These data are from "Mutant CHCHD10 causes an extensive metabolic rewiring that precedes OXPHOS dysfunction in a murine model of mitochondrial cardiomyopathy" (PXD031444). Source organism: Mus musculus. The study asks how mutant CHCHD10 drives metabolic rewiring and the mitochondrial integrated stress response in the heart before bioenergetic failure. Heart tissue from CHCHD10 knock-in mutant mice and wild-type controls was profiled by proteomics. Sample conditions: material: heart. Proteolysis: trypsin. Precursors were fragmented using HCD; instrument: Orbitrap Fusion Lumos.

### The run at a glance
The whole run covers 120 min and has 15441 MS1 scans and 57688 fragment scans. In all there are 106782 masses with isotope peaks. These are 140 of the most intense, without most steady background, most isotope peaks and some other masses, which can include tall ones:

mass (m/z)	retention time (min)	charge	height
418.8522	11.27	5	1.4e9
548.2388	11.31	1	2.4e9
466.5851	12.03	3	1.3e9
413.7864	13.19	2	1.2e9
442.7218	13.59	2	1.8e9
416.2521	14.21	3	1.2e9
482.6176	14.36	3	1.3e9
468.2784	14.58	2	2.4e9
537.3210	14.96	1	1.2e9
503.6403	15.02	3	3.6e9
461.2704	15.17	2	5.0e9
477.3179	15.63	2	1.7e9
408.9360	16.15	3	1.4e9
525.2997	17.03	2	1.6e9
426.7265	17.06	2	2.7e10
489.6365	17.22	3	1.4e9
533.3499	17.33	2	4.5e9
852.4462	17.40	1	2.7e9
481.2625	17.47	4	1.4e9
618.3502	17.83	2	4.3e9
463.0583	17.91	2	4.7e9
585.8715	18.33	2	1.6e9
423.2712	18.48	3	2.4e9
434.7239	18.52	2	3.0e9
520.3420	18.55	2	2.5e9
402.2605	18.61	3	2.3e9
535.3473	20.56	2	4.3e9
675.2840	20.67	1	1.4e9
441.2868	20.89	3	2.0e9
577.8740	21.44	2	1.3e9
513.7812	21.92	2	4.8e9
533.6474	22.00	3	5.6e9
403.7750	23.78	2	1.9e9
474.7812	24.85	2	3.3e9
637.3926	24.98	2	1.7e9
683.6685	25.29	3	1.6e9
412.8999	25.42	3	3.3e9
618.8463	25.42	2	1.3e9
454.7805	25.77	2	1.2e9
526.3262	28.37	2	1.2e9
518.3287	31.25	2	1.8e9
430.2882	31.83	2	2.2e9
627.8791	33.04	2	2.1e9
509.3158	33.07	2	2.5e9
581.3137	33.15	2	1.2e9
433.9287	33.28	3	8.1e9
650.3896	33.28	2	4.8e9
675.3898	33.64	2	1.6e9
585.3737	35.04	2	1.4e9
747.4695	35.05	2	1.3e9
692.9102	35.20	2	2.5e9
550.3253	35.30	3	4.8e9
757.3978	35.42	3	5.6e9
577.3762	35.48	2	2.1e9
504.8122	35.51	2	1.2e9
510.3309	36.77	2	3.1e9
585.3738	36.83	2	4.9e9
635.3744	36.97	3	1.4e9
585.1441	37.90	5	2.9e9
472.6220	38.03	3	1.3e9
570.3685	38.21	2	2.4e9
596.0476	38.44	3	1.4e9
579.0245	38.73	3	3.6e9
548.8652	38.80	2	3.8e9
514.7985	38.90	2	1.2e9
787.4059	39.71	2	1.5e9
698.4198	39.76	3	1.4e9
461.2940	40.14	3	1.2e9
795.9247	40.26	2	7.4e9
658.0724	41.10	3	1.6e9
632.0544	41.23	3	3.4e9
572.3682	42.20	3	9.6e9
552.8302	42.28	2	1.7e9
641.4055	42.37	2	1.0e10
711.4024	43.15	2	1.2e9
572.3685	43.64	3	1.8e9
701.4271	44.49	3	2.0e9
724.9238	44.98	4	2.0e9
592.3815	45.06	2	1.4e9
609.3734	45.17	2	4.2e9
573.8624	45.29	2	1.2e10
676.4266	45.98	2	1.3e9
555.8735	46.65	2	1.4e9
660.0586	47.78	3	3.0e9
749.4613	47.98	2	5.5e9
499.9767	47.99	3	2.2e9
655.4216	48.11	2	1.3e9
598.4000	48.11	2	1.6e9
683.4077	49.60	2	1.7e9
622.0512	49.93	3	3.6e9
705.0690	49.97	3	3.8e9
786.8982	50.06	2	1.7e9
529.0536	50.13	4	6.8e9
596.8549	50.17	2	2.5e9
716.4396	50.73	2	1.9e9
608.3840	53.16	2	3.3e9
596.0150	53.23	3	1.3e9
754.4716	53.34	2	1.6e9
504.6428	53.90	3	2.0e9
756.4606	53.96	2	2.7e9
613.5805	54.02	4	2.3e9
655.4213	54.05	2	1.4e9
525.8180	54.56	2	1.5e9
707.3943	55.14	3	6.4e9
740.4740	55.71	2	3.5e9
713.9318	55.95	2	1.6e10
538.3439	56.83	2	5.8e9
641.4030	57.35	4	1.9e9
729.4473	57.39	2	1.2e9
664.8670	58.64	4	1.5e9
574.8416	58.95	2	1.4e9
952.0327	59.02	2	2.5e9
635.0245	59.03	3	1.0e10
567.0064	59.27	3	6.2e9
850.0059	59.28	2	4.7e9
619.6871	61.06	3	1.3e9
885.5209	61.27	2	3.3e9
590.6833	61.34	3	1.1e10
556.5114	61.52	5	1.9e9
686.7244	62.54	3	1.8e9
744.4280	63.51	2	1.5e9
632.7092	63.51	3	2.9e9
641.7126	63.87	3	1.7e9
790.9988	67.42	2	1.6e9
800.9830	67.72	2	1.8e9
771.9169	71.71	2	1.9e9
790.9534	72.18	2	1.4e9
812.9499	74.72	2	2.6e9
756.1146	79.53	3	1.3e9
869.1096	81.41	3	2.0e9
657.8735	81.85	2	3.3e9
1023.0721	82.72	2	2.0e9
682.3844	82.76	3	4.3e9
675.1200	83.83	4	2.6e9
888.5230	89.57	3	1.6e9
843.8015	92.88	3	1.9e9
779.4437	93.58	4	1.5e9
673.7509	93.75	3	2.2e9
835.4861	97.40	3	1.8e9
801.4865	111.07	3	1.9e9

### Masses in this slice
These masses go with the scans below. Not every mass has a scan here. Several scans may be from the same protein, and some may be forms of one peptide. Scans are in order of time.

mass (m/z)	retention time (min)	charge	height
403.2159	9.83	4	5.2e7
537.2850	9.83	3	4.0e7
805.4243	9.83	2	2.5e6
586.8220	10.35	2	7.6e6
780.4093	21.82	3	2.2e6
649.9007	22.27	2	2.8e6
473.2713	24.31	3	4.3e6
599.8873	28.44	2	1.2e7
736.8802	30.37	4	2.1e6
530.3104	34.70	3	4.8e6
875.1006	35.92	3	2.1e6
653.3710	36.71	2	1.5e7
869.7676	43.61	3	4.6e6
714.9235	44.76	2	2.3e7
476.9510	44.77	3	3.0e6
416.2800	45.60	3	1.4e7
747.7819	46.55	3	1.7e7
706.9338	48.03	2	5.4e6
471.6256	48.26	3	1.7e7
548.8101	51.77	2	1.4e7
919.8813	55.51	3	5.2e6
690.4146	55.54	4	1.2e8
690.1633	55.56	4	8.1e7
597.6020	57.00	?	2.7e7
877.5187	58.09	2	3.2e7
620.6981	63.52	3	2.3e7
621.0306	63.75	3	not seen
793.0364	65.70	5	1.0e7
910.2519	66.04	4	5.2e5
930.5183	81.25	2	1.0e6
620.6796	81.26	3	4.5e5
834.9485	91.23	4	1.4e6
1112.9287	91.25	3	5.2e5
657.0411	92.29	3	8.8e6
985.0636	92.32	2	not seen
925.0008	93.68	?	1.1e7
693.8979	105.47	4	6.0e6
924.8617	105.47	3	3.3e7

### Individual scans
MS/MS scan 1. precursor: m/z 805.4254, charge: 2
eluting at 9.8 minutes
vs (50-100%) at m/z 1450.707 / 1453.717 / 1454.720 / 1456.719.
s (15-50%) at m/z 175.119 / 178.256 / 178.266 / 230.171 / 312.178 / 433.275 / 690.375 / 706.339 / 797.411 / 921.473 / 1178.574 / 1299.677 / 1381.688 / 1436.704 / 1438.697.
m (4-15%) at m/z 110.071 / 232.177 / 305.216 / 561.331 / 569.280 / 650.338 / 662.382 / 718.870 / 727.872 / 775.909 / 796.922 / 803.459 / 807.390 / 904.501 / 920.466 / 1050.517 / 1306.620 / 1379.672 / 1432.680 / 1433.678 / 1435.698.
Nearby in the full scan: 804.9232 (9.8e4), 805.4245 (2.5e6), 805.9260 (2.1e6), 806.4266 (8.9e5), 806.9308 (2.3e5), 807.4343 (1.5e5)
Ions assigned: 110.071 [H immonium], 175.119 [y(1)], 305.216 [cleaved tag], 312.178 [y(2)], 433.275 [b(1)], 561.331 [b(2)], 569.280 [y(4)], 662.382 [a(3)], 690.375 [b(3)], 706.339 [y(5)], 803.459 [b(4)], 807.390 [y(6)], 904.501 [b(5)], 920.466 [y(7)]
Putative peptide: [TMTpro]-QQELTHQEHR (confidence 99%)
Protein: Vinculin (Vcl, Q64727)

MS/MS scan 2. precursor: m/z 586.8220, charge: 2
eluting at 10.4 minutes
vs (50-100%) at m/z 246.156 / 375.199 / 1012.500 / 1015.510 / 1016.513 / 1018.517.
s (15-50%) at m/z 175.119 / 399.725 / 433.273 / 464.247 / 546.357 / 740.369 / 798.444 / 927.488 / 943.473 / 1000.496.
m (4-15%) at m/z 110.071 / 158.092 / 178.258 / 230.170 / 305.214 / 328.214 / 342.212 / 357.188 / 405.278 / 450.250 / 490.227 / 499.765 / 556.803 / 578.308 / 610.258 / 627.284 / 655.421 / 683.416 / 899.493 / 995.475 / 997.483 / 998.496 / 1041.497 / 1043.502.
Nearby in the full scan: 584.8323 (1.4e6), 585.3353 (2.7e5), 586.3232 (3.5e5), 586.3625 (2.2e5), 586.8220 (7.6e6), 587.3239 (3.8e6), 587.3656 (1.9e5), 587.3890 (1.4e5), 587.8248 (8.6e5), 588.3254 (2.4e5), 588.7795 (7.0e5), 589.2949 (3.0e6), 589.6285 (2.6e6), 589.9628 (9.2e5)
Ions assigned: 110.071 [H immonium], 158.092 [y(1)-17], 175.119 [y(1)], 246.156 [y(2)], 305.214 [cleaved tag], 357.188 [y(3)-18], 375.199 [y(3)], 399.725 [b(4)^2], 405.278 [a(1)], 433.273 [b(1)], 464.247 [b(5)^2], 490.227 [y(4)], 499.765 [b(6)^2], 546.357 [b(2)], 578.308 [parent-17^2], 610.258 [y(5)-17], 627.284 [y(5)], 655.421 [a(3)], 683.416 [b(3)], 740.369 [y(6)], 798.444 [b(4)], 899.493 [a(5)], 927.488 [b(5)]
Putative peptide: [TMTpro]-QLHDEAR (confidence 99%)
Protein: Vinculin (Vcl, Q64727)

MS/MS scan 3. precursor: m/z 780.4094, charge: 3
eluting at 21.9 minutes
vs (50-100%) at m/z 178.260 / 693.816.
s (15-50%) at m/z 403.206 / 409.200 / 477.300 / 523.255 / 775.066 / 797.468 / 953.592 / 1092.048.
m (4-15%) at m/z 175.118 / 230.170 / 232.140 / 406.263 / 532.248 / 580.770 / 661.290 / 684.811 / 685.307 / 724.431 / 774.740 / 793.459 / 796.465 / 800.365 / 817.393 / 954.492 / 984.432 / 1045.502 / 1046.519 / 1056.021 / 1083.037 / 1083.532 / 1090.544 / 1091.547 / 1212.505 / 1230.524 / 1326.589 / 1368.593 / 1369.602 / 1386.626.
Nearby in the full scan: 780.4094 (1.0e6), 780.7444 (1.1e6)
Ions assigned: 175.118 [y(1)], 232.140 [y(2)], 403.206 [y(4)], 406.263 [b(1)], 409.200 [y(7)^2], 477.300 [b(3)^2], 523.255 [y(9)^2], 532.248 [y(5)], 580.770 [y(10)^2], 661.290 [y(6)], 684.811 [y(12)-18^2], 685.307 [y(12)-17^2], 693.816 [y(12)^2], 774.740 [parent-17^3], 800.365 [y(7)-17], 817.393 [y(7)], 953.592 [b(3)], 1045.502 [y(9)], 1369.602 [y(12)-17], 1386.626 [y(12)]
Putative peptide: [TMTpro]-TK[TMTpro]DPEDLDREEGNGR (confidence 99%)
Protein: Nexilin (Nexn, Q7TPW1)

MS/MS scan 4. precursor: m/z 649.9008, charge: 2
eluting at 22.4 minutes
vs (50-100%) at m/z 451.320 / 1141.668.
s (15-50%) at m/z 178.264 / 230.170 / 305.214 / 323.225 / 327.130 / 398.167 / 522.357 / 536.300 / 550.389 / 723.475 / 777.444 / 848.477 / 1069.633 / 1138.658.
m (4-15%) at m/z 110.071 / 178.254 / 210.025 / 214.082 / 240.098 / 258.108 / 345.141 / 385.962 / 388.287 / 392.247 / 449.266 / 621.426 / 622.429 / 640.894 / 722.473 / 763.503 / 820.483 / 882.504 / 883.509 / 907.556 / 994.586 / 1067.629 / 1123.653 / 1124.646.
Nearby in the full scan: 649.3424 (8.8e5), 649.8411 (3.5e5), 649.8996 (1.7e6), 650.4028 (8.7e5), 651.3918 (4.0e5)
Ions assigned: 305.214 [cleaved tag], 392.247 [b(1)], 449.266 [b(2)], 451.320 [y(1)], 522.357 [y(2)], 536.300 [b(3)], 640.894 [parent-18^2], 763.503 [y(4)], 777.444 [b(5)], 820.483 [a(6)], 848.477 [b(6)], 907.556 [y(6)]
Putative peptide: [TMTpro]-SGSIQAK[TMTpro] (confidence 98%)
Protein: Nexilin (Nexn, Q7TPW1)

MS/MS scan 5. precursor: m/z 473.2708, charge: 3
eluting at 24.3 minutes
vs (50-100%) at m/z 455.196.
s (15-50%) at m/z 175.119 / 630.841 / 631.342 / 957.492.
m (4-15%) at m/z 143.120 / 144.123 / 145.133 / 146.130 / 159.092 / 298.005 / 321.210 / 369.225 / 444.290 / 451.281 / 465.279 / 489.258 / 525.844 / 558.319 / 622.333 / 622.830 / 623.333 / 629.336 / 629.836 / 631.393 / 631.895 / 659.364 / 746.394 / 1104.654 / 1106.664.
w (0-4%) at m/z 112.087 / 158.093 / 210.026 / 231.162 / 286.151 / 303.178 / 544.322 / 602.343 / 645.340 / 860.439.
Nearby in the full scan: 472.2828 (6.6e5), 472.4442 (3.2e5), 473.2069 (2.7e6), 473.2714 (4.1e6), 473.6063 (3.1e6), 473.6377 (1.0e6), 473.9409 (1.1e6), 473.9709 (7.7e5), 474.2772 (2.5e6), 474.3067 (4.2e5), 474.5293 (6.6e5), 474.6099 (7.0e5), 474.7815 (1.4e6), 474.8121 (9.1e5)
Ions assigned: 112.087 [R-17 immonium], 158.093 [y(1)-17], 159.092 [W immonium], 175.119 [y(1)], 231.162 [b(1)^2], 286.151 [y(2)-17], 303.178 [y(2)], 465.279 [b(6)^2], 489.258 [y(3)], 558.319 [b(7)^2], 602.343 [y(4)], 659.364 [y(5)], 746.394 [y(6)], 860.439 [y(7)], 957.492 [y(8)]
Putative peptide: [TMTpro]-RPNSGLWQR (confidence 99%)
Protein: Large ribosomal subunit protein uL2m (Mrpl2, Q9D773)

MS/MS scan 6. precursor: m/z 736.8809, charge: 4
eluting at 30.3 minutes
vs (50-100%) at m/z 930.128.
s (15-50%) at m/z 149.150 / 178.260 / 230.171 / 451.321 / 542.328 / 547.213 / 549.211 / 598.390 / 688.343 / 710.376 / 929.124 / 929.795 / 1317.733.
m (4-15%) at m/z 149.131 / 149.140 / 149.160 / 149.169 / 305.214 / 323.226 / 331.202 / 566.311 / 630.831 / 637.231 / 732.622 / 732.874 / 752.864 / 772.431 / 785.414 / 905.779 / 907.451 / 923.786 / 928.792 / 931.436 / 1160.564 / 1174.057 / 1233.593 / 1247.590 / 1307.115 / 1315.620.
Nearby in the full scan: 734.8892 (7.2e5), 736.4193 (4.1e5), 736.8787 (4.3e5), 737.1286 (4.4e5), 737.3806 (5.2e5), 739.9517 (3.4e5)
Ions assigned: 305.214 [cleaved tag], 331.202 [b(3)^2], 451.321 [y(1)], 542.328 [y(6)^2], 566.311 [b(7)^2], 598.390 [y(2)], 630.831 [b(8)^2], 688.343 [b(9)^2], 732.622 [parent-17^4], 732.874 [parent-17^4+i], 752.864 [b(10)^2], 772.431 [b(4)-17], 785.414 [y(10)^2], 907.451 [y(12)^2], 931.436 [b(13)^2], 1174.057 [b(17)^2], 1233.593 [y(18)-18^2], 1247.590 [b(18)^2]
Putative peptide: [TMTpro]-RAEQVNEEDENQDRETVFK[TMTpro] (confidence 90%)
Protein: a variant or close relative of Nexilin (Nexn, Q7TPW1)

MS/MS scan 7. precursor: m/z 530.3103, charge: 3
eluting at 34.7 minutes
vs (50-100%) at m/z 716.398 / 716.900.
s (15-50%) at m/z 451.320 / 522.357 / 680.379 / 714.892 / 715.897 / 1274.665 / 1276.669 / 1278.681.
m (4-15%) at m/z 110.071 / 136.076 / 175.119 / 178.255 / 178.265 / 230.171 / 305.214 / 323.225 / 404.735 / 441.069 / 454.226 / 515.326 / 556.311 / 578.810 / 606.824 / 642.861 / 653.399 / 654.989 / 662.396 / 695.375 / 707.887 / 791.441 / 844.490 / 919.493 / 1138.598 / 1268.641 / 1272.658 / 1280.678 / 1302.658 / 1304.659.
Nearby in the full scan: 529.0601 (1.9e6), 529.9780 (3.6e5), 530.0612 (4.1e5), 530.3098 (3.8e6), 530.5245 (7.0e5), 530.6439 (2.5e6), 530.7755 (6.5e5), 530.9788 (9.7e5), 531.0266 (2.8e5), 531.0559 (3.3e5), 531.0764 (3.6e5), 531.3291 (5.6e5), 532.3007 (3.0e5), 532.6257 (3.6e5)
Ions assigned: 305.214 [cleaved tag], 404.735 [b(4)^2], 451.320 [y(1)], 515.326 [b(2)-17], 522.357 [y(2)], 653.399 [y(3)], 662.396 [b(3)-17], 791.441 [b(4)-17], 919.493 [b(5)-17], 1138.598 [b(7)]
Putative peptide: [TMTpro]-ARFEQMAK[TMTpro] (confidence 99%)
Protein: Nexilin (Nexn, Q7TPW1)

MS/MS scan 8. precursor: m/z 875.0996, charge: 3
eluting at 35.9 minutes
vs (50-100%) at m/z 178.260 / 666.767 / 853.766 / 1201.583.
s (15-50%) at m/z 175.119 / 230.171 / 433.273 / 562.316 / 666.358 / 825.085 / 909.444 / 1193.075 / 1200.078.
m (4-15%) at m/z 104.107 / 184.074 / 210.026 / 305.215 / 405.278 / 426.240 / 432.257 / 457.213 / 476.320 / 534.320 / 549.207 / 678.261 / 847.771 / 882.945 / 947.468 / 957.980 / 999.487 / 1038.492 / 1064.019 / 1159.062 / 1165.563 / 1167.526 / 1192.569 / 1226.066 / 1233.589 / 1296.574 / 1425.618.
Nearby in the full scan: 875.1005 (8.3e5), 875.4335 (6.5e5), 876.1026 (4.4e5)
Ions assigned: 175.119 [y(1)], 305.215 [cleaved tag], 405.278 [a(1)], 432.257 [y(4)], 433.273 [b(1)], 534.320 [a(2)], 562.316 [b(2)], 666.358 [y(6)], 853.766 [parent-64^3], 909.444 [y(8)], 957.980 [y(14)^2], 1038.492 [y(9)], 1167.526 [y(10)], 1296.574 [y(11)], 1425.618 [y(12)]
Putative peptide: [TMTpro]-QEM[Oxidation]GK[TMTpro]EEEENESFGLSR (confidence 99%)
Protein: Nexilin (Nexn, Q7TPW1)

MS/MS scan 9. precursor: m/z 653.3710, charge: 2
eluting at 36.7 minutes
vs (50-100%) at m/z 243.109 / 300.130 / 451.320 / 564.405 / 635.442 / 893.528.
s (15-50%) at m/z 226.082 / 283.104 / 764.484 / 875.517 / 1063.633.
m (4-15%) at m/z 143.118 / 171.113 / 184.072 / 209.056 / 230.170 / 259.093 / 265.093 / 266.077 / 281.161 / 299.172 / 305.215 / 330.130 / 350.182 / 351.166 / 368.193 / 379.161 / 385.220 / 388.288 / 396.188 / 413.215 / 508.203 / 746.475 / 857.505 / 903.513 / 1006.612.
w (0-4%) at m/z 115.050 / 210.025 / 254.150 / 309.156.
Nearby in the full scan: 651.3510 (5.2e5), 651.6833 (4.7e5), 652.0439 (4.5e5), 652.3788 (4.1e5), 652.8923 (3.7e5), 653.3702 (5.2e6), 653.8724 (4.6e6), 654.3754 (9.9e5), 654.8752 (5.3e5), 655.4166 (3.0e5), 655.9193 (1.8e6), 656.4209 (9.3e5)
Ions assigned: 143.118 [int. GI-28], 171.113 [int. GI], 226.082 [b(2)-17], 243.109 [b(2)], 259.093 [int. EE], 283.104 [b(3)-17], 299.172 [int. QGI], 300.130 [b(3)], 305.215 [cleaved tag], 330.130 [int. EEA], 385.220 [a(4)], 396.188 [b(4)-17], 413.215 [b(4)], 451.320 [y(1)], 564.405 [y(2)], 635.442 [y(3)], 746.475 [y(4)-18], 764.484 [y(4)], 875.517 [y(5)-18], 893.528 [y(5)], 1006.612 [y(6)], 1063.633 [y(7)]
Putative peptide: NQGIEEALK[TMTpro] (confidence 99%)
Protein: Vinculin (Vcl, Q64727)

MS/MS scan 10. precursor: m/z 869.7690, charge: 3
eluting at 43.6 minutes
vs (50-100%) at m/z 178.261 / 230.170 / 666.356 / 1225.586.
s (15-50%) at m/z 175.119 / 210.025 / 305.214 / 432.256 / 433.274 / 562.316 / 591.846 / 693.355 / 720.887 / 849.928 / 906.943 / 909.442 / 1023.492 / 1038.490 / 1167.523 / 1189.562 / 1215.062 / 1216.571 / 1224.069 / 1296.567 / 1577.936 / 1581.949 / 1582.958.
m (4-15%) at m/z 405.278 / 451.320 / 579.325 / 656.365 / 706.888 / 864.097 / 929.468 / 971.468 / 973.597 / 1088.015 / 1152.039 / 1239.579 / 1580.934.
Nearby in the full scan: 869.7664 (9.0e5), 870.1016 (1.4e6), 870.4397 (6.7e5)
Compared with scan 8, this peptide measures about 15.99 Da lighter. The peaks in common include that scan's b(2), y(1), y(4), y(6), y(8), y(9), y(10) and y(11).
Ions assigned: 175.119 [y(1)], 305.214 [cleaved tag], 405.278 [a(1)], 432.256 [y(4)], 433.274 [b(1)], 562.316 [b(2)], 579.325 [y(5)], 591.846 [b(5)^2], 656.365 [b(6)^2], 666.356 [y(6)], 693.355 [b(3)], 720.887 [b(7)^2], 849.928 [b(9)^2], 864.097 [parent-17^3], 906.943 [b(10)^2], 909.442 [y(8)], 929.468 [y(13)^2], 971.468 [b(11)^2], 1023.492 [y(15)^2], 1038.490 [y(9)], 1088.015 [y(16)^2], 1167.523 [y(10)], 1296.567 [y(11)]
Putative peptide: [TMTpro]-QEMGK[TMTpro]EEEENESFGLSR (confidence 99%)
Protein: Nexilin (Nexn, Q7TPW1)

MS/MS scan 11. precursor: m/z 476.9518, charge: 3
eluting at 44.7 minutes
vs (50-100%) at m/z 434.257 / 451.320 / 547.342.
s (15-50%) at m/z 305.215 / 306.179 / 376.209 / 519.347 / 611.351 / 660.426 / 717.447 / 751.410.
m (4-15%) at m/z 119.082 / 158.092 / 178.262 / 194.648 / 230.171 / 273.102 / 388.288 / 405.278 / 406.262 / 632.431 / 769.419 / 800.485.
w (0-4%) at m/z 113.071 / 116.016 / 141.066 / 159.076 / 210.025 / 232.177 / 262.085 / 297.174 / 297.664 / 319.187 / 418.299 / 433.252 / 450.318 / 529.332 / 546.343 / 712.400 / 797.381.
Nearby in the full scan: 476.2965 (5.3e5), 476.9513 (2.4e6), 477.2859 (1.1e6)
Ions assigned: 141.066 [int. GT-18], 159.076 [int. GT], 262.085 [int. TC[Carbamidomethyl]], 297.664 [y(2)-17^2], 305.215 [cleaved tag], 306.179 [y(2)^2], 376.209 [y(4)-18^2], 406.262 [a(1)], 434.257 [b(1)], 451.320 [y(1)], 519.347 [a(2)], 529.332 [b(2)-18], 547.342 [b(2)], 611.351 [y(2)], 632.431 [a(3)], 660.426 [b(3)], 712.400 [y(3)], 717.447 [b(4)], 751.410 [y(4)-18], 769.419 [y(4)], 800.485 [b(5)-18]
Putative peptide: [TMTpro]-EILGTC[Carbamidomethyl]K[TMTpro] (confidence 99%)
Protein: Vinculin (Vcl, Q64727)

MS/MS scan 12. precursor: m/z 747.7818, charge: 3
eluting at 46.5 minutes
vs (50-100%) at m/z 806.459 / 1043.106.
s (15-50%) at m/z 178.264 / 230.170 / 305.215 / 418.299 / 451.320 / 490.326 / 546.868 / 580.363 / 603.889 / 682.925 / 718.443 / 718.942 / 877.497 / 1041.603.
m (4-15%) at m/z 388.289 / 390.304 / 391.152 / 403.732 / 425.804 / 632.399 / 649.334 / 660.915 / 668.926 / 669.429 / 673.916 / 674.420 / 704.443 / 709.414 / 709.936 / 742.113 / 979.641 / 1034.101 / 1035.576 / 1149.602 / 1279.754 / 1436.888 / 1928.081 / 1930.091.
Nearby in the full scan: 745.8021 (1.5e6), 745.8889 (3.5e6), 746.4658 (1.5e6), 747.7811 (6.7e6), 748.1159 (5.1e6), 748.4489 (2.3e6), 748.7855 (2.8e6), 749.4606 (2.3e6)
Ions assigned: 305.215 [cleaved tag], 390.304 [a(1)], 403.732 [y(4)^2], 418.299 [b(1)], 425.804 [b(2)^2], 451.320 [y(1)], 490.326 [b(3)^2], 546.868 [b(4)^2], 580.363 [y(2)], 603.889 [b(5)^2], 632.399 [b(6)^2], 673.916 [b(7)-18^2], 674.420 [b(7)-18^2+i], 682.925 [b(7)^2], 709.936 [b(8)-17^2], 718.443 [b(8)^2], 718.942 [b(8)^2+i], 806.459 [y(4)], 877.497 [y(5)], 979.641 [b(3)], 1149.602 [y(8)]
Putative peptide: [TMTpro]-LK[TMTpro]ELNGTAPEEK[TMTpro] (confidence 99%)
Protein: Phospholipase A-2-activating protein (Plaa, P27612)

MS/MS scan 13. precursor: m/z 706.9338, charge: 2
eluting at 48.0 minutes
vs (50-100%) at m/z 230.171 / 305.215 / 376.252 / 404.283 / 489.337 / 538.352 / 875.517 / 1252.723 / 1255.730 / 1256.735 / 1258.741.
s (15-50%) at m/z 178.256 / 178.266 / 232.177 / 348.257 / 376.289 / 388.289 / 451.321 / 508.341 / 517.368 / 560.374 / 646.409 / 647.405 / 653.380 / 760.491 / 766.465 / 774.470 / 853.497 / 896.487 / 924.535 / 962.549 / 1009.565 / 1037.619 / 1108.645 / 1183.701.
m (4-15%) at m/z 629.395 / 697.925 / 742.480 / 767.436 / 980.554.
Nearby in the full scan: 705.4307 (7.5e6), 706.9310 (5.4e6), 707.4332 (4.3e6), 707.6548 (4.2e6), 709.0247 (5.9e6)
Ions assigned: 305.215 [cleaved tag], 348.257 [a(1)], 376.252 [b(1)], 451.321 [y(1)], 489.337 [b(2)], 538.352 [y(2)], 560.374 [b(3)], 629.395 [b(4)-18], 647.405 [b(4)], 653.380 [y(3)], 697.925 [parent-18^2], 742.480 [b(5)-18], 760.491 [b(5)], 766.465 [y(4)], 853.497 [y(5)], 875.517 [b(6)], 924.535 [y(6)], 962.549 [b(7)], 1037.619 [y(7)]
Putative peptide: [TMTpro]-ALASIDSK[TMTpro] (confidence 99%)
Protein: Vinculin (Vcl, Q64727)
Probably co-isolated: [TMTpro]-VIEQMGK[TMTpro] (2+), giving 508.341 [y(2)], 517.368 [b(2)], 646.409 [b(3)], 774.470 [b(4)], 896.487 [y(5)], 1009.565 [y(6)]

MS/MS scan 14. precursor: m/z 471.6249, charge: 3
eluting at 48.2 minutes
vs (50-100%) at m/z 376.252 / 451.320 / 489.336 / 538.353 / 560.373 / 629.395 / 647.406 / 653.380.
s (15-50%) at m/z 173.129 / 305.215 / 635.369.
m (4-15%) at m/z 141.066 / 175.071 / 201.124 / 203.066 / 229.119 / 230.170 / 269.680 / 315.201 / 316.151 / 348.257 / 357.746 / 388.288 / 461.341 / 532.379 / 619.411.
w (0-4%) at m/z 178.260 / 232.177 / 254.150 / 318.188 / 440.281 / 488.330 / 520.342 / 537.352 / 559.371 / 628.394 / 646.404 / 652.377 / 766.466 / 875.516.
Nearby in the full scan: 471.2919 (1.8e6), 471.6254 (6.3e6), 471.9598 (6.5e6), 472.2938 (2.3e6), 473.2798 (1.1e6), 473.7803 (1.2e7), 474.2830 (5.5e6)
Same neutral mass as scan 13, at another charge and at about the same time. The peaks in common include that scan's b(2), b(3), b(4), b(6), y(1), y(2), y(3) and y(4).
Ions assigned: 173.129 [int. SI-28], 175.071 [int. DS-28], 201.124 [int. SI], 203.066 [int. DS], 229.119 [int. ID], 269.680 [y(2)^2], 305.215 [cleaved tag], 316.151 [int. SID], 318.188 [y(3)-18^2], 348.257 [a(1)], 376.252 [b(1)], 451.320 [y(1)], 461.341 [a(2)], 489.336 [b(2)], 520.342 [y(2)-18], 532.379 [a(3)], 538.353 [y(2)], 560.373 [b(3)], 619.411 [a(4)], 629.395 [b(4)-18], 635.369 [y(3)-18], 647.406 [b(4)], 653.380 [y(3)], 766.466 [y(4)], 875.516 [b(6)]
Putative peptide: [TMTpro]-ALASIDSK[TMTpro] (confidence 99%)
Protein: Vinculin (Vcl, Q64727)

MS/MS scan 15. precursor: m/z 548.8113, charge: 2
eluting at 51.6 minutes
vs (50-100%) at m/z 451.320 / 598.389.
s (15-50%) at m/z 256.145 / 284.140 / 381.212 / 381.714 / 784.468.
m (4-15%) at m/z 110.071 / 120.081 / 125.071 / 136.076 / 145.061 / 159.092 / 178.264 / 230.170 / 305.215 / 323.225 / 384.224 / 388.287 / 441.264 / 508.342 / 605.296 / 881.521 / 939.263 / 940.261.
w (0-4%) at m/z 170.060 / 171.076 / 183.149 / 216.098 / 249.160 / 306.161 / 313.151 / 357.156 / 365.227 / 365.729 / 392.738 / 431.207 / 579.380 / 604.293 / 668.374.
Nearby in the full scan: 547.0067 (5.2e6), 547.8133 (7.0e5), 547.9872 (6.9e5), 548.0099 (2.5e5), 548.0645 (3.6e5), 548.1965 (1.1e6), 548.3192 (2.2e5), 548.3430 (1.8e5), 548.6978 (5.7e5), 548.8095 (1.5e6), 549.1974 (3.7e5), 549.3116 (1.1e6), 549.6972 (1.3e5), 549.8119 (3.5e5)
Ions assigned: 120.081 [F immonium], 145.061 [b(2)], 159.092 [W immonium], 216.098 [b(3)], 256.145 [int. PW-28], 284.140 [int. PW], 305.215 [cleaved tag], 313.151 [b(4)], 431.207 [int. PWF], 441.264 [y(4)^2], 451.320 [y(1)], 598.389 [y(2)], 784.468 [y(3)], 881.521 [y(4)]
Putative peptide: SGAPWFK[TMTpro] (confidence 98%)
Protein: Nexilin (Nexn, Q7TPW1)

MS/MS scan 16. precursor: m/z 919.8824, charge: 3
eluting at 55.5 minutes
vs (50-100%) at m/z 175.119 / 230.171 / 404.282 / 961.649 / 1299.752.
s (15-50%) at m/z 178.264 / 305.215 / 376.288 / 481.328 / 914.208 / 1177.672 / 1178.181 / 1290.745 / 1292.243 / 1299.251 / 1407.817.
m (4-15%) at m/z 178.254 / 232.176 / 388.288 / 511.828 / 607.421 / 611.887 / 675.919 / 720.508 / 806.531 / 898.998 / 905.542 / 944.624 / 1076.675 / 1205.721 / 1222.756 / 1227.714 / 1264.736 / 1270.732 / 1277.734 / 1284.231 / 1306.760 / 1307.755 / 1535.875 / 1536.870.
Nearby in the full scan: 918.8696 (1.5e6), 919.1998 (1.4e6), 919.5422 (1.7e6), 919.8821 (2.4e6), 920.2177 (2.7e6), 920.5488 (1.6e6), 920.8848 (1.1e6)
Ions assigned: 175.119 [y(1)], 305.215 [cleaved tag], 376.288 [a(1)], 404.282 [b(1)], 481.328 [y(5)^2], 511.828 [b(4)^2], 607.421 [y(2)], 611.887 [b(6)^2], 675.919 [b(7)^2], 720.508 [y(3)], 898.998 [b(11)^2], 914.208 [parent-17^3], 944.624 [y(5)-17], 961.649 [y(5)], 1076.675 [y(6)], 1177.672 [y(15)^2], 1178.181 [y(15)^2+i], 1205.721 [y(7)], 1222.756 [b(6)], 1306.760 [y(8)], 1307.755 [y(8)+i], 1407.817 [y(9)], 1535.875 [y(10)], 1536.870 [y(10)+i]
Putative peptide: [TMTpro]-VGK[TMTpro]ETVQTTEDQILK[TMTpro]R (confidence 99%)
Protein: Vinculin (Vcl, Q64727)

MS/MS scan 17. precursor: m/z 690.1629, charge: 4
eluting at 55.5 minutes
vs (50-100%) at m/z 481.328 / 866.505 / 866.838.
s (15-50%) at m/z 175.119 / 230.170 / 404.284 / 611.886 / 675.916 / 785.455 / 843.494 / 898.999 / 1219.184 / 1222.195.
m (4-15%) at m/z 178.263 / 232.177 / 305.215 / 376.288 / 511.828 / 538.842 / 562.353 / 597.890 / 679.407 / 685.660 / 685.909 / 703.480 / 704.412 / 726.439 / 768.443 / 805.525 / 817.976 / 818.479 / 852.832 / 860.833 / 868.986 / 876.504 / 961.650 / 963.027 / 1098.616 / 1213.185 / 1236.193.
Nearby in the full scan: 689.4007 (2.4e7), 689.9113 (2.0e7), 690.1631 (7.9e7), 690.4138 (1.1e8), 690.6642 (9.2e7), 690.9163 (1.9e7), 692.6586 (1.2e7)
The same neutral mass as scan 16, at another charge and at about the same time. Shared peaks include scan 16's b(1), b(4)^2, b(6)^2, b(7)^2, b(11)^2, y(1), y(5) and y(5)^2.
Ions assigned: 175.119 [y(1)], 305.215 [cleaved tag], 376.288 [a(1)], 404.284 [b(1)], 481.328 [y(5)^2], 511.828 [b(4)^2], 538.842 [y(6)^2], 562.353 [b(5)^2], 611.886 [b(6)^2], 675.916 [b(7)^2], 685.660 [parent-18^4], 685.909 [parent-17^4], 703.480 [y(3)-17], 704.412 [y(9)^2], 726.439 [b(8)^2], 768.443 [y(10)^2], 785.455 [y(15)^3], 817.976 [y(11)^2], 818.479 [y(11)^2+i], 898.999 [b(11)^2], 961.650 [y(5)], 963.027 [b(12)^2]
Putative peptide: [TMTpro]-VGK[TMTpro]ETVQTTEDQILK[TMTpro]R (confidence 99%)
Protein: Vinculin (Vcl, Q64727)

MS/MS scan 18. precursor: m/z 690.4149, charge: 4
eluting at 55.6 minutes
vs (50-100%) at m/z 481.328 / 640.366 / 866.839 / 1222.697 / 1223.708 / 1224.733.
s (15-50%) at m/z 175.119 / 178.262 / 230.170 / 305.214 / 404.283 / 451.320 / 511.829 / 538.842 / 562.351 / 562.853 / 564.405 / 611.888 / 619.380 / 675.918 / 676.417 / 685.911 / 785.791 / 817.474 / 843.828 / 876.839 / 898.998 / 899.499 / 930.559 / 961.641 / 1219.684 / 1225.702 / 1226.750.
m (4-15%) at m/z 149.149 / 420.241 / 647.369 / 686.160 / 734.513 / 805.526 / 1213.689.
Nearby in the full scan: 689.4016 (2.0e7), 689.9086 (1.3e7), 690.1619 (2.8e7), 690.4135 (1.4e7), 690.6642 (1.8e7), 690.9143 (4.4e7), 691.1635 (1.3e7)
Ions assigned: 175.119 [y(1)], 305.214 [cleaved tag], 404.283 [b(1)], 481.328 [y(5)^2], 511.829 [b(4)^2], 538.842 [y(6)^2], 562.351 [b(5)^2], 562.853 [b(5)^2+i], 611.888 [b(6)^2], 675.918 [b(7)^2], 676.417 [b(7)^2+i], 685.911 [parent-17^4], 686.160 [parent-17^4+i], 898.998 [b(11)^2], 899.499 [b(11)^2+i], 961.641 [y(5)]
Putative peptide: [TMTpro]-VGK[TMTpro]ETVQTTEDQILK[TMTpro]R picked at isotope +1 (confidence 90%)
Protein: Vinculin (Vcl, Q64727)

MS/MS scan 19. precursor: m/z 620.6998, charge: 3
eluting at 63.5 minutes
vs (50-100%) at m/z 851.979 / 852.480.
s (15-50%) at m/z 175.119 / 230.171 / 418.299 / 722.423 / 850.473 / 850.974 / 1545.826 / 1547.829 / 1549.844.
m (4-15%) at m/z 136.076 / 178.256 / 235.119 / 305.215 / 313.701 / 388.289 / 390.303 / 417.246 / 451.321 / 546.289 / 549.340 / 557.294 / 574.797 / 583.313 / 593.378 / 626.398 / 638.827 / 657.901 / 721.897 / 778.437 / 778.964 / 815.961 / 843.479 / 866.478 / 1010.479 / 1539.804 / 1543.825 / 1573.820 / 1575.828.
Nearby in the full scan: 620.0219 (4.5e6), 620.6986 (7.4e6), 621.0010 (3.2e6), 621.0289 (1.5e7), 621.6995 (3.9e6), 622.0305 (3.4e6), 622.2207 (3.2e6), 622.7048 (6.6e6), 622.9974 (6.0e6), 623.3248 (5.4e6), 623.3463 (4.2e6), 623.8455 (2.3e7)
Ions assigned: 175.119 [y(1)], 305.215 [cleaved tag], 390.303 [a(1)], 417.246 [y(3)], 418.299 [b(1)], 546.289 [y(4)], 593.378 [b(5)^2], 657.901 [b(6)^2], 721.897 [y(9)^2], 722.423 [b(7)^2], 778.964 [b(8)^2], 843.479 [b(9)^2], 1010.479 [y(8)]
Putative peptide: [TMTpro]-LK[TMTpro]STFEELER (confidence 90%)
Protein: Nexilin (Nexn, Q7TPW1)

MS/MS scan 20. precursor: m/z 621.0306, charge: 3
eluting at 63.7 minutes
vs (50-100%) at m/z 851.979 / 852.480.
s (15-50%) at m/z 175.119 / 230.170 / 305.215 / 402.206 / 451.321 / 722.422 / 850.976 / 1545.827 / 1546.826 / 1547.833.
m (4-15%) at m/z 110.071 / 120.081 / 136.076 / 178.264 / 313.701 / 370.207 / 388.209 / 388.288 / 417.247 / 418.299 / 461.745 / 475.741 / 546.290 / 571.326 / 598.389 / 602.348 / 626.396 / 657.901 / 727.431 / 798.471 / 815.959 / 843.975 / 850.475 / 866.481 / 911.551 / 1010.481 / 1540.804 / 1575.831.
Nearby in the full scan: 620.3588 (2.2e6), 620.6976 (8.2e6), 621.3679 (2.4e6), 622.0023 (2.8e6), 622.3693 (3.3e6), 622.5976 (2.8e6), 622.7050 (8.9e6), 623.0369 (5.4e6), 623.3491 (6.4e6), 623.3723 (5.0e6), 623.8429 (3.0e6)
Ions assigned: 120.081 [F immonium], 175.119 [y(1)], 305.215 [cleaved tag], 417.247 [y(3)], 418.299 [b(1)], 546.290 [y(4)], 657.901 [b(6)^2], 722.422 [b(7)^2], 1010.481 [y(8)]
Putative peptide: [TMTpro]-LK[TMTpro]STFEELER picked at isotope +1 (confidence 99%)
Protein: Nexilin (Nexn, Q7TPW1)

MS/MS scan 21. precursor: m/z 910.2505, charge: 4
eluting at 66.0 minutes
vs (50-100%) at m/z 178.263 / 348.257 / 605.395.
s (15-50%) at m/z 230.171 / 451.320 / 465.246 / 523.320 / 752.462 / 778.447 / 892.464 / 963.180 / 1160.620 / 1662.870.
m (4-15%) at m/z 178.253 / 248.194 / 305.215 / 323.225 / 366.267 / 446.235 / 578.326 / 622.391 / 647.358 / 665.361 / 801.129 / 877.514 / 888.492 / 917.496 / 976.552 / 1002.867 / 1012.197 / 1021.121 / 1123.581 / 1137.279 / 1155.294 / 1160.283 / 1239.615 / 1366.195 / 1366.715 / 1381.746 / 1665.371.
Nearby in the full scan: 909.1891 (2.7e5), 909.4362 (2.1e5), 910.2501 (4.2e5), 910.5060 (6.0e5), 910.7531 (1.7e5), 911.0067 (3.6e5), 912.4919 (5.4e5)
Ions assigned: 305.215 [cleaved tag], 451.320 [y(1)], 465.246 [b(1)], 578.326 [b(2)], 605.395 [y(3)], 665.361 [b(3)], 752.462 [y(4)], 778.447 [b(4)], 877.514 [b(5)], 976.552 [y(6)], 1021.121 [y(10)^2], 1123.581 [b(7)], 1366.715 [b(16)-17^2]
Putative peptide: [TMTpro]-C[Carbamidomethyl]LSLVMDDETEAK[TMTpro]K[TMTpro]ESHFPGK[TMTpro] (confidence 99%)
Protein: Nexilin (Nexn, Q7TPW1)

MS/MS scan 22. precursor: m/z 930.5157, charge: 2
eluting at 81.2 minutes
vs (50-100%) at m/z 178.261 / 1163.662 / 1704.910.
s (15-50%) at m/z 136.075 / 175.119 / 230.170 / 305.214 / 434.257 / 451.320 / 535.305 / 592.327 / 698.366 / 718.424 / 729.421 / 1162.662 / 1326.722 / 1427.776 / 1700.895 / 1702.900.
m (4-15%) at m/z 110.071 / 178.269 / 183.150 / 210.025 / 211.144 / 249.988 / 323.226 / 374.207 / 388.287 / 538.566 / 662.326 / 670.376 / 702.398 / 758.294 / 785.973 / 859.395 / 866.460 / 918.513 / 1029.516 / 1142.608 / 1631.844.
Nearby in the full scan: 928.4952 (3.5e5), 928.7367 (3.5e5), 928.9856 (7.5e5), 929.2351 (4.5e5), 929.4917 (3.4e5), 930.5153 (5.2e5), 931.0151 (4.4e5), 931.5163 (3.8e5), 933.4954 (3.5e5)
Ions assigned: 136.075 [Y immonium], 175.119 [y(1)], 305.214 [cleaved tag], 374.207 [int. YLP], 434.257 [b(1)], 535.305 [b(2)], 670.376 [a(3)], 698.366 [b(3)], 718.424 [y(6)], 866.460 [b(5)], 1029.516 [b(6)], 1142.608 [b(7)], 1162.662 [y(10)]
Putative peptide: [TMTpro]-ETYPAYLPLYVAR (confidence 99%)
Protein: Tripeptidyl-peptidase 2 (Tpp2, Q64514)

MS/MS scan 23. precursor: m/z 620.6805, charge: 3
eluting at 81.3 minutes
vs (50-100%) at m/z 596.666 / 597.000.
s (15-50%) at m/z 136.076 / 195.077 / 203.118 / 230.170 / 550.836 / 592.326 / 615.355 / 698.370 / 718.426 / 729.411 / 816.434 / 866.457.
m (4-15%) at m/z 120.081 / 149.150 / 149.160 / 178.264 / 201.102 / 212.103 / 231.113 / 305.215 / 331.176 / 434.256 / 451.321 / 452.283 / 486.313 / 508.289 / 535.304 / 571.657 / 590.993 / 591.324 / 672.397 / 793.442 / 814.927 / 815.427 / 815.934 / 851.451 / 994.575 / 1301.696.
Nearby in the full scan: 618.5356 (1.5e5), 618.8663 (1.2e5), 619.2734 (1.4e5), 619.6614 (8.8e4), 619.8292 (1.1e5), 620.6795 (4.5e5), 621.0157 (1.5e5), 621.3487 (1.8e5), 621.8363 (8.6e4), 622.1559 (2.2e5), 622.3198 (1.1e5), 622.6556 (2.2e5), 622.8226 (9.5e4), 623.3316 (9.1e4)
Same neutral mass as scan 22, in a different charge state and at about the same time. Recurring here: that scan's b(1), b(2), b(3), b(5) and y(6).
Ions assigned: 136.076 [Y immonium], 305.215 [cleaved tag], 434.256 [b(1)], 508.289 [y(4)], 535.304 [b(2)], 698.370 [b(3)], 718.426 [y(6)], 866.457 [b(5)], 994.575 [y(8)]
Putative peptide: [TMTpro]-ETYPAYLPLYVAR (confidence 99%)
Protein: Tripeptidyl-peptidase 2 (Tpp2, Q64514)

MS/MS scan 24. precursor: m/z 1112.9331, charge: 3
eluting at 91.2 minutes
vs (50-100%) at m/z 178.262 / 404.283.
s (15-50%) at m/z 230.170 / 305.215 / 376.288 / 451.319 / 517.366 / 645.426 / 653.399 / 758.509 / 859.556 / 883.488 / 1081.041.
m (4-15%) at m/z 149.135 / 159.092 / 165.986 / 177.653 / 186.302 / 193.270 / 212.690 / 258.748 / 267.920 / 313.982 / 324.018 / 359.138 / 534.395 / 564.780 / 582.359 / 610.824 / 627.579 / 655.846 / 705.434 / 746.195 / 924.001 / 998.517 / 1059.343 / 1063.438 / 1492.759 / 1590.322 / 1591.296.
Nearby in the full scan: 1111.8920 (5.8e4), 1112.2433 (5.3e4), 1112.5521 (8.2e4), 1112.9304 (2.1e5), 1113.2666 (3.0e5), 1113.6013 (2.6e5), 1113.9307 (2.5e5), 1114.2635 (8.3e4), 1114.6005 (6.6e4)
Ions assigned: 159.092 [W immonium], 305.215 [cleaved tag], 376.288 [a(1)], 404.283 [b(1)], 451.319 [y(1)], 517.366 [b(2)], 582.359 [y(2)], 645.426 [b(3)], 653.399 [y(3)], 758.509 [b(4)], 859.556 [b(5)], 883.488 [y(5)], 998.517 [y(6)]
Putative peptide: [TMTpro]-VLQLTSWDEDAWASK[TMTpro]DTEAMK[TMTpro] (confidence 90%)
Protein: Vinculin (Vcl, Q64727)

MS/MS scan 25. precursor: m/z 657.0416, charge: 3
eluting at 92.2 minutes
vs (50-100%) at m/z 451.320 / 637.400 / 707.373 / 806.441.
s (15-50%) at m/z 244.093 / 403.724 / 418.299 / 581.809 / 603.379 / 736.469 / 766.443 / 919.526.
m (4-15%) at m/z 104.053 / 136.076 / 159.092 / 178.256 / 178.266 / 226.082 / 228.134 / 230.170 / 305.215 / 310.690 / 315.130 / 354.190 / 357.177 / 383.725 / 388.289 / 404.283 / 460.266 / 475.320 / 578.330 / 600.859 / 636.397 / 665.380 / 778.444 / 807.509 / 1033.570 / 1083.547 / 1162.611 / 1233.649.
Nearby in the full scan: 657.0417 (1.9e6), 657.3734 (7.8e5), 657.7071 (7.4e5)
Ions assigned: 159.092 [W immonium], 226.082 [int. NE-18], 228.134 [int. IN], 244.093 [int. NE], 305.215 [cleaved tag], 310.690 [y(2)-17^2], 315.130 [int. NEA], 357.177 [int. INE], 418.299 [b(1)], 451.320 [y(1)], 460.266 [y(5)-17^2], 578.330 [b(2)], 637.400 [y(2)], 707.373 [b(3)], 736.469 [y(3)], 778.444 [a(4)], 806.441 [b(4)], 807.509 [y(4)], 919.526 [b(5)], 1033.570 [b(6)], 1162.611 [b(7)], 1233.649 [b(8)]
Putative peptide: [TMTpro]-IC[Carbamidomethyl]EVINEAVWK[TMTpro] (confidence 99%)
Protein: Tripeptidyl-peptidase 2 (Tpp2, Q64514)

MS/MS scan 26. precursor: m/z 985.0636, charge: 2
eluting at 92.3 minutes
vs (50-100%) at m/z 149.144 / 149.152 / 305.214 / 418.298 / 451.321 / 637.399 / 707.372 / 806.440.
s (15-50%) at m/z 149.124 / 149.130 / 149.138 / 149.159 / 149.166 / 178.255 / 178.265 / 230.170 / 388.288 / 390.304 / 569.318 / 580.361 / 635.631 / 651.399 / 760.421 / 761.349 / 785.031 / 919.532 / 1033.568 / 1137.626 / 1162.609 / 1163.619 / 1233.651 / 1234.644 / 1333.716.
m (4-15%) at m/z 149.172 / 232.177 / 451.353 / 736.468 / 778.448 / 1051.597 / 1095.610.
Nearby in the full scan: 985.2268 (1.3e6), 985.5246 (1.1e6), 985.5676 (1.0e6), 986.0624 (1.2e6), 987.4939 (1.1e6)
The same neutral mass as scan 25, at another charge and at about the same time. Recurring here: that scan's b(4), b(5), b(6), b(7), b(8), y(1), y(2) and y(3).
Ions assigned: 305.214 [cleaved tag], 390.304 [a(1)], 418.298 [b(1)], 451.321 [y(1)], 637.399 [y(2)], 707.372 [b(3)], 736.468 [y(3)], 778.448 [a(4)], 806.440 [b(4)], 919.532 [b(5)], 1033.568 [b(6)], 1162.609 [b(7)], 1233.651 [b(8)]
Putative peptide: [TMTpro]-IC[Carbamidomethyl]EVINEAVWK[TMTpro] (confidence 99%)
Protein: Tripeptidyl-peptidase 2 (Tpp2, Q64514)

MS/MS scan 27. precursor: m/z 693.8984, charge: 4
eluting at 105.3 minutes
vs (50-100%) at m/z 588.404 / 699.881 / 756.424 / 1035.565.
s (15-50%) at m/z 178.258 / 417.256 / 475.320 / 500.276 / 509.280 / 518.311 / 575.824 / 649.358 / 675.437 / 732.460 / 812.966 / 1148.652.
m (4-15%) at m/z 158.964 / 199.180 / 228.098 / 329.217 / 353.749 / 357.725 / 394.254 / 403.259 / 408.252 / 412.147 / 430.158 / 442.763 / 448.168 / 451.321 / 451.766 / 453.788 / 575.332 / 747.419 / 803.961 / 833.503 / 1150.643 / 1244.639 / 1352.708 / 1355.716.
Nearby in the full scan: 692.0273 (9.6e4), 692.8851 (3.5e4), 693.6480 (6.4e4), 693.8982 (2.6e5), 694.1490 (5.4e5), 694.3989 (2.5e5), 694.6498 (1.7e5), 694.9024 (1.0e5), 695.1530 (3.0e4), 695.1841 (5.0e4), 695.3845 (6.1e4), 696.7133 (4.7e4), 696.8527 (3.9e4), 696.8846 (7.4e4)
Ions assigned: 353.749 [y(3)^2], 451.321 [y(1)], 453.788 [y(5)^2], 475.320 [b(2)], 518.311 [y(6)^2], 575.824 [y(7)^2], 588.404 [b(3)], 649.358 [y(8)^2], 675.437 [b(4)], 699.881 [y(9)^2], 732.460 [b(5)], 747.419 [y(10)-18^2], 756.424 [y(10)^2], 803.961 [y(11)-18^2], 812.966 [y(11)^2], 833.503 [b(6)], 1035.565 [b(8)], 1148.652 [b(9)], 1150.643 [y(7)]
Putative peptide: [TMTpro]-GILSGTSDLLLTFDEAEVRK[TMTpro] (confidence 99%)
Protein: Vinculin (Vcl, Q64727)

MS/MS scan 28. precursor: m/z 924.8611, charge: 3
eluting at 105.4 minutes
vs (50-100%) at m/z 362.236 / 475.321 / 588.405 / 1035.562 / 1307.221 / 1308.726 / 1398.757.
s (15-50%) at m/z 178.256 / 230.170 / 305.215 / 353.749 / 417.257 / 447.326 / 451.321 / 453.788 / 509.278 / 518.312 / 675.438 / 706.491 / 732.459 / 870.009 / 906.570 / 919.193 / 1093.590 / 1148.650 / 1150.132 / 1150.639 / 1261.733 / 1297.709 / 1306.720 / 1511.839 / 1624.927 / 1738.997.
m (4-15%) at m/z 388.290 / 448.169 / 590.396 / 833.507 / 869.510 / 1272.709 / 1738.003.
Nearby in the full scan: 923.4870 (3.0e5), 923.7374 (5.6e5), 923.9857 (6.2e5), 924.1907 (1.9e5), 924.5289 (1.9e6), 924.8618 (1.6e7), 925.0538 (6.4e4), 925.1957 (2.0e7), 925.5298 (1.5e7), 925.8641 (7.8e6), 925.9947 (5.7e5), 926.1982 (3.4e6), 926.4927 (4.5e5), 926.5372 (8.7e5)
The same neutral mass as scan 27, at another charge and at about the same time. Recurring here: scan 27's b(6), b(8), b(9), y(1), y(3)^2, y(5)^2, y(6)^2 and y(7).
Ions assigned: 305.215 [cleaved tag], 353.749 [y(3)^2], 362.236 [b(1)], 447.326 [a(2)], 451.321 [y(1)], 453.788 [y(5)^2], 475.321 [b(2)], 518.312 [y(6)^2], 588.405 [b(3)], 590.396 [y(2)-17], 675.438 [b(4)], 706.491 [y(3)], 732.459 [b(5)], 833.507 [b(6)], 869.510 [y(12)^2], 870.009 [y(12)^2+i], 906.570 [y(5)], 919.193 [parent-17^3], 1035.562 [b(8)], 1148.650 [b(9)], 1150.639 [y(7)], 1261.733 [b(10)], 1297.709 [y(8)], 1398.757 [y(9)], 1511.839 [y(10)], 1624.927 [y(11)], 1738.003 [y(12)], 1738.997 [y(12)+i]
Putative peptide: [TMTpro]-GILSGTSDLLLTFDEAEVRK[TMTpro] (confidence 99%)
Protein: Vinculin (Vcl, Q64727)

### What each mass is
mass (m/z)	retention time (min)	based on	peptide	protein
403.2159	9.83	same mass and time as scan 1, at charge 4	[TMTpro]-QQELTHQEHR	Vcl
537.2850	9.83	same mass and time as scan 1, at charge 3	[TMTpro]-QQELTHQEHR	Vcl
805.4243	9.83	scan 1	[TMTpro]-QQELTHQEHR	Vcl
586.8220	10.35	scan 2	[TMTpro]-QLHDEAR	Vcl
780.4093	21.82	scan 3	[TMTpro]-TK[TMTpro]DPEDLDREEGNGR	Nexn
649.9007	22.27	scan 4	[TMTpro]-SGSIQAK[TMTpro]	Nexn
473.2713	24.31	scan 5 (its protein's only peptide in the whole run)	[TMTpro]-RPNSGLWQR	Mrpl2 (rests on one peptide)
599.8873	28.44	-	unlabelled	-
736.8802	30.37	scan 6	[TMTpro]-RAEQVNEEDENQDRETVFK[TMTpro]	a variant or close relative of Nexn
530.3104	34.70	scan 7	[TMTpro]-ARFEQMAK[TMTpro]	Nexn
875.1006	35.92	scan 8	[TMTpro]-QEM[Oxidation]GK[TMTpro]EEEENESFGLSR	Nexn
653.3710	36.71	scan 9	NQGIEEALK[TMTpro]	Vcl
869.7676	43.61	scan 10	[TMTpro]-QEMGK[TMTpro]EEEENESFGLSR	Nexn
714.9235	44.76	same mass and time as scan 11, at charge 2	[TMTpro]-EILGTC[Carbamidomethyl]K[TMTpro]	Vcl
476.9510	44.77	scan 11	[TMTpro]-EILGTC[Carbamidomethyl]K[TMTpro]	Vcl
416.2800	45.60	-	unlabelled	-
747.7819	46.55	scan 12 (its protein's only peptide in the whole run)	[TMTpro]-LK[TMTpro]ELNGTAPEEK[TMTpro]	Plaa (rests on one peptide)
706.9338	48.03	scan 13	[TMTpro]-ALASIDSK[TMTpro]	Vcl
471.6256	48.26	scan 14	[TMTpro]-ALASIDSK[TMTpro]	Vcl
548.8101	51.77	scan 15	SGAPWFK[TMTpro]	Nexn
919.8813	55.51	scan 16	[TMTpro]-VGK[TMTpro]ETVQTTEDQILK[TMTpro]R	Vcl
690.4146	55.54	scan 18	[TMTpro]-VGK[TMTpro]ETVQTTEDQILK[TMTpro]R picked at isotope +1	Vcl
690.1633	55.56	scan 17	[TMTpro]-VGK[TMTpro]ETVQTTEDQILK[TMTpro]R	Vcl
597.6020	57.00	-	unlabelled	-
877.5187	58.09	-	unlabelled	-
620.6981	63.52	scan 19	[TMTpro]-LK[TMTpro]STFEELER	Nexn
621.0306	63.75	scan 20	[TMTpro]-LK[TMTpro]STFEELER picked at isotope +1	Nexn
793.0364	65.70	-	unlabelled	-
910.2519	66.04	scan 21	[TMTpro]-C[Carbamidomethyl]LSLVMDDETEAK[TMTpro]K[TMTpro]ESHFPGK[TMTpro]	Nexn
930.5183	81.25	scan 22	[TMTpro]-ETYPAYLPLYVAR	Tpp2
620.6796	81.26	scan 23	[TMTpro]-ETYPAYLPLYVAR	Tpp2
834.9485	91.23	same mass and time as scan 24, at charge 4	[TMTpro]-VLQLTSWDEDAWASK[TMTpro]DTEAMK[TMTpro]	Vcl
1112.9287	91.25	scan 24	[TMTpro]-VLQLTSWDEDAWASK[TMTpro]DTEAMK[TMTpro]	Vcl
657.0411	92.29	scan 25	[TMTpro]-IC[Carbamidomethyl]EVINEAVWK[TMTpro]	Tpp2
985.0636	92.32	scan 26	[TMTpro]-IC[Carbamidomethyl]EVINEAVWK[TMTpro]	Tpp2
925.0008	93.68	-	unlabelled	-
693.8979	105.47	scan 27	[TMTpro]-GILSGTSDLLLTFDEAEVRK[TMTpro]	Vcl
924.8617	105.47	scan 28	[TMTpro]-GILSGTSDLLLTFDEAEVRK[TMTpro]	Vcl

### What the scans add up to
- Scans 1, 2, 9, 11, 13, 14, 16, 17, 18, 24, 27 and 28: 8 peptides of Vinculin (Vcl, Q64727). These scans cover residues 57-72, 114-133, 179-188, 220-228, 247-267, 269-276, 320-326 and 904-910 of its 1066 residues.
- Scans 3, 4, 6, 7, 8, 10, 15, 19, 20 and 21: 8 peptides of Nexilin (Nexn, Q7TPW1) or of its close relatives.
- Scans 22, 23, 25 and 26: 2 peptides of Tripeptidyl-peptidase 2 (Tpp2, Q64514). These scans cover residues 341-351 and 1060-1072 of its 1262 residues.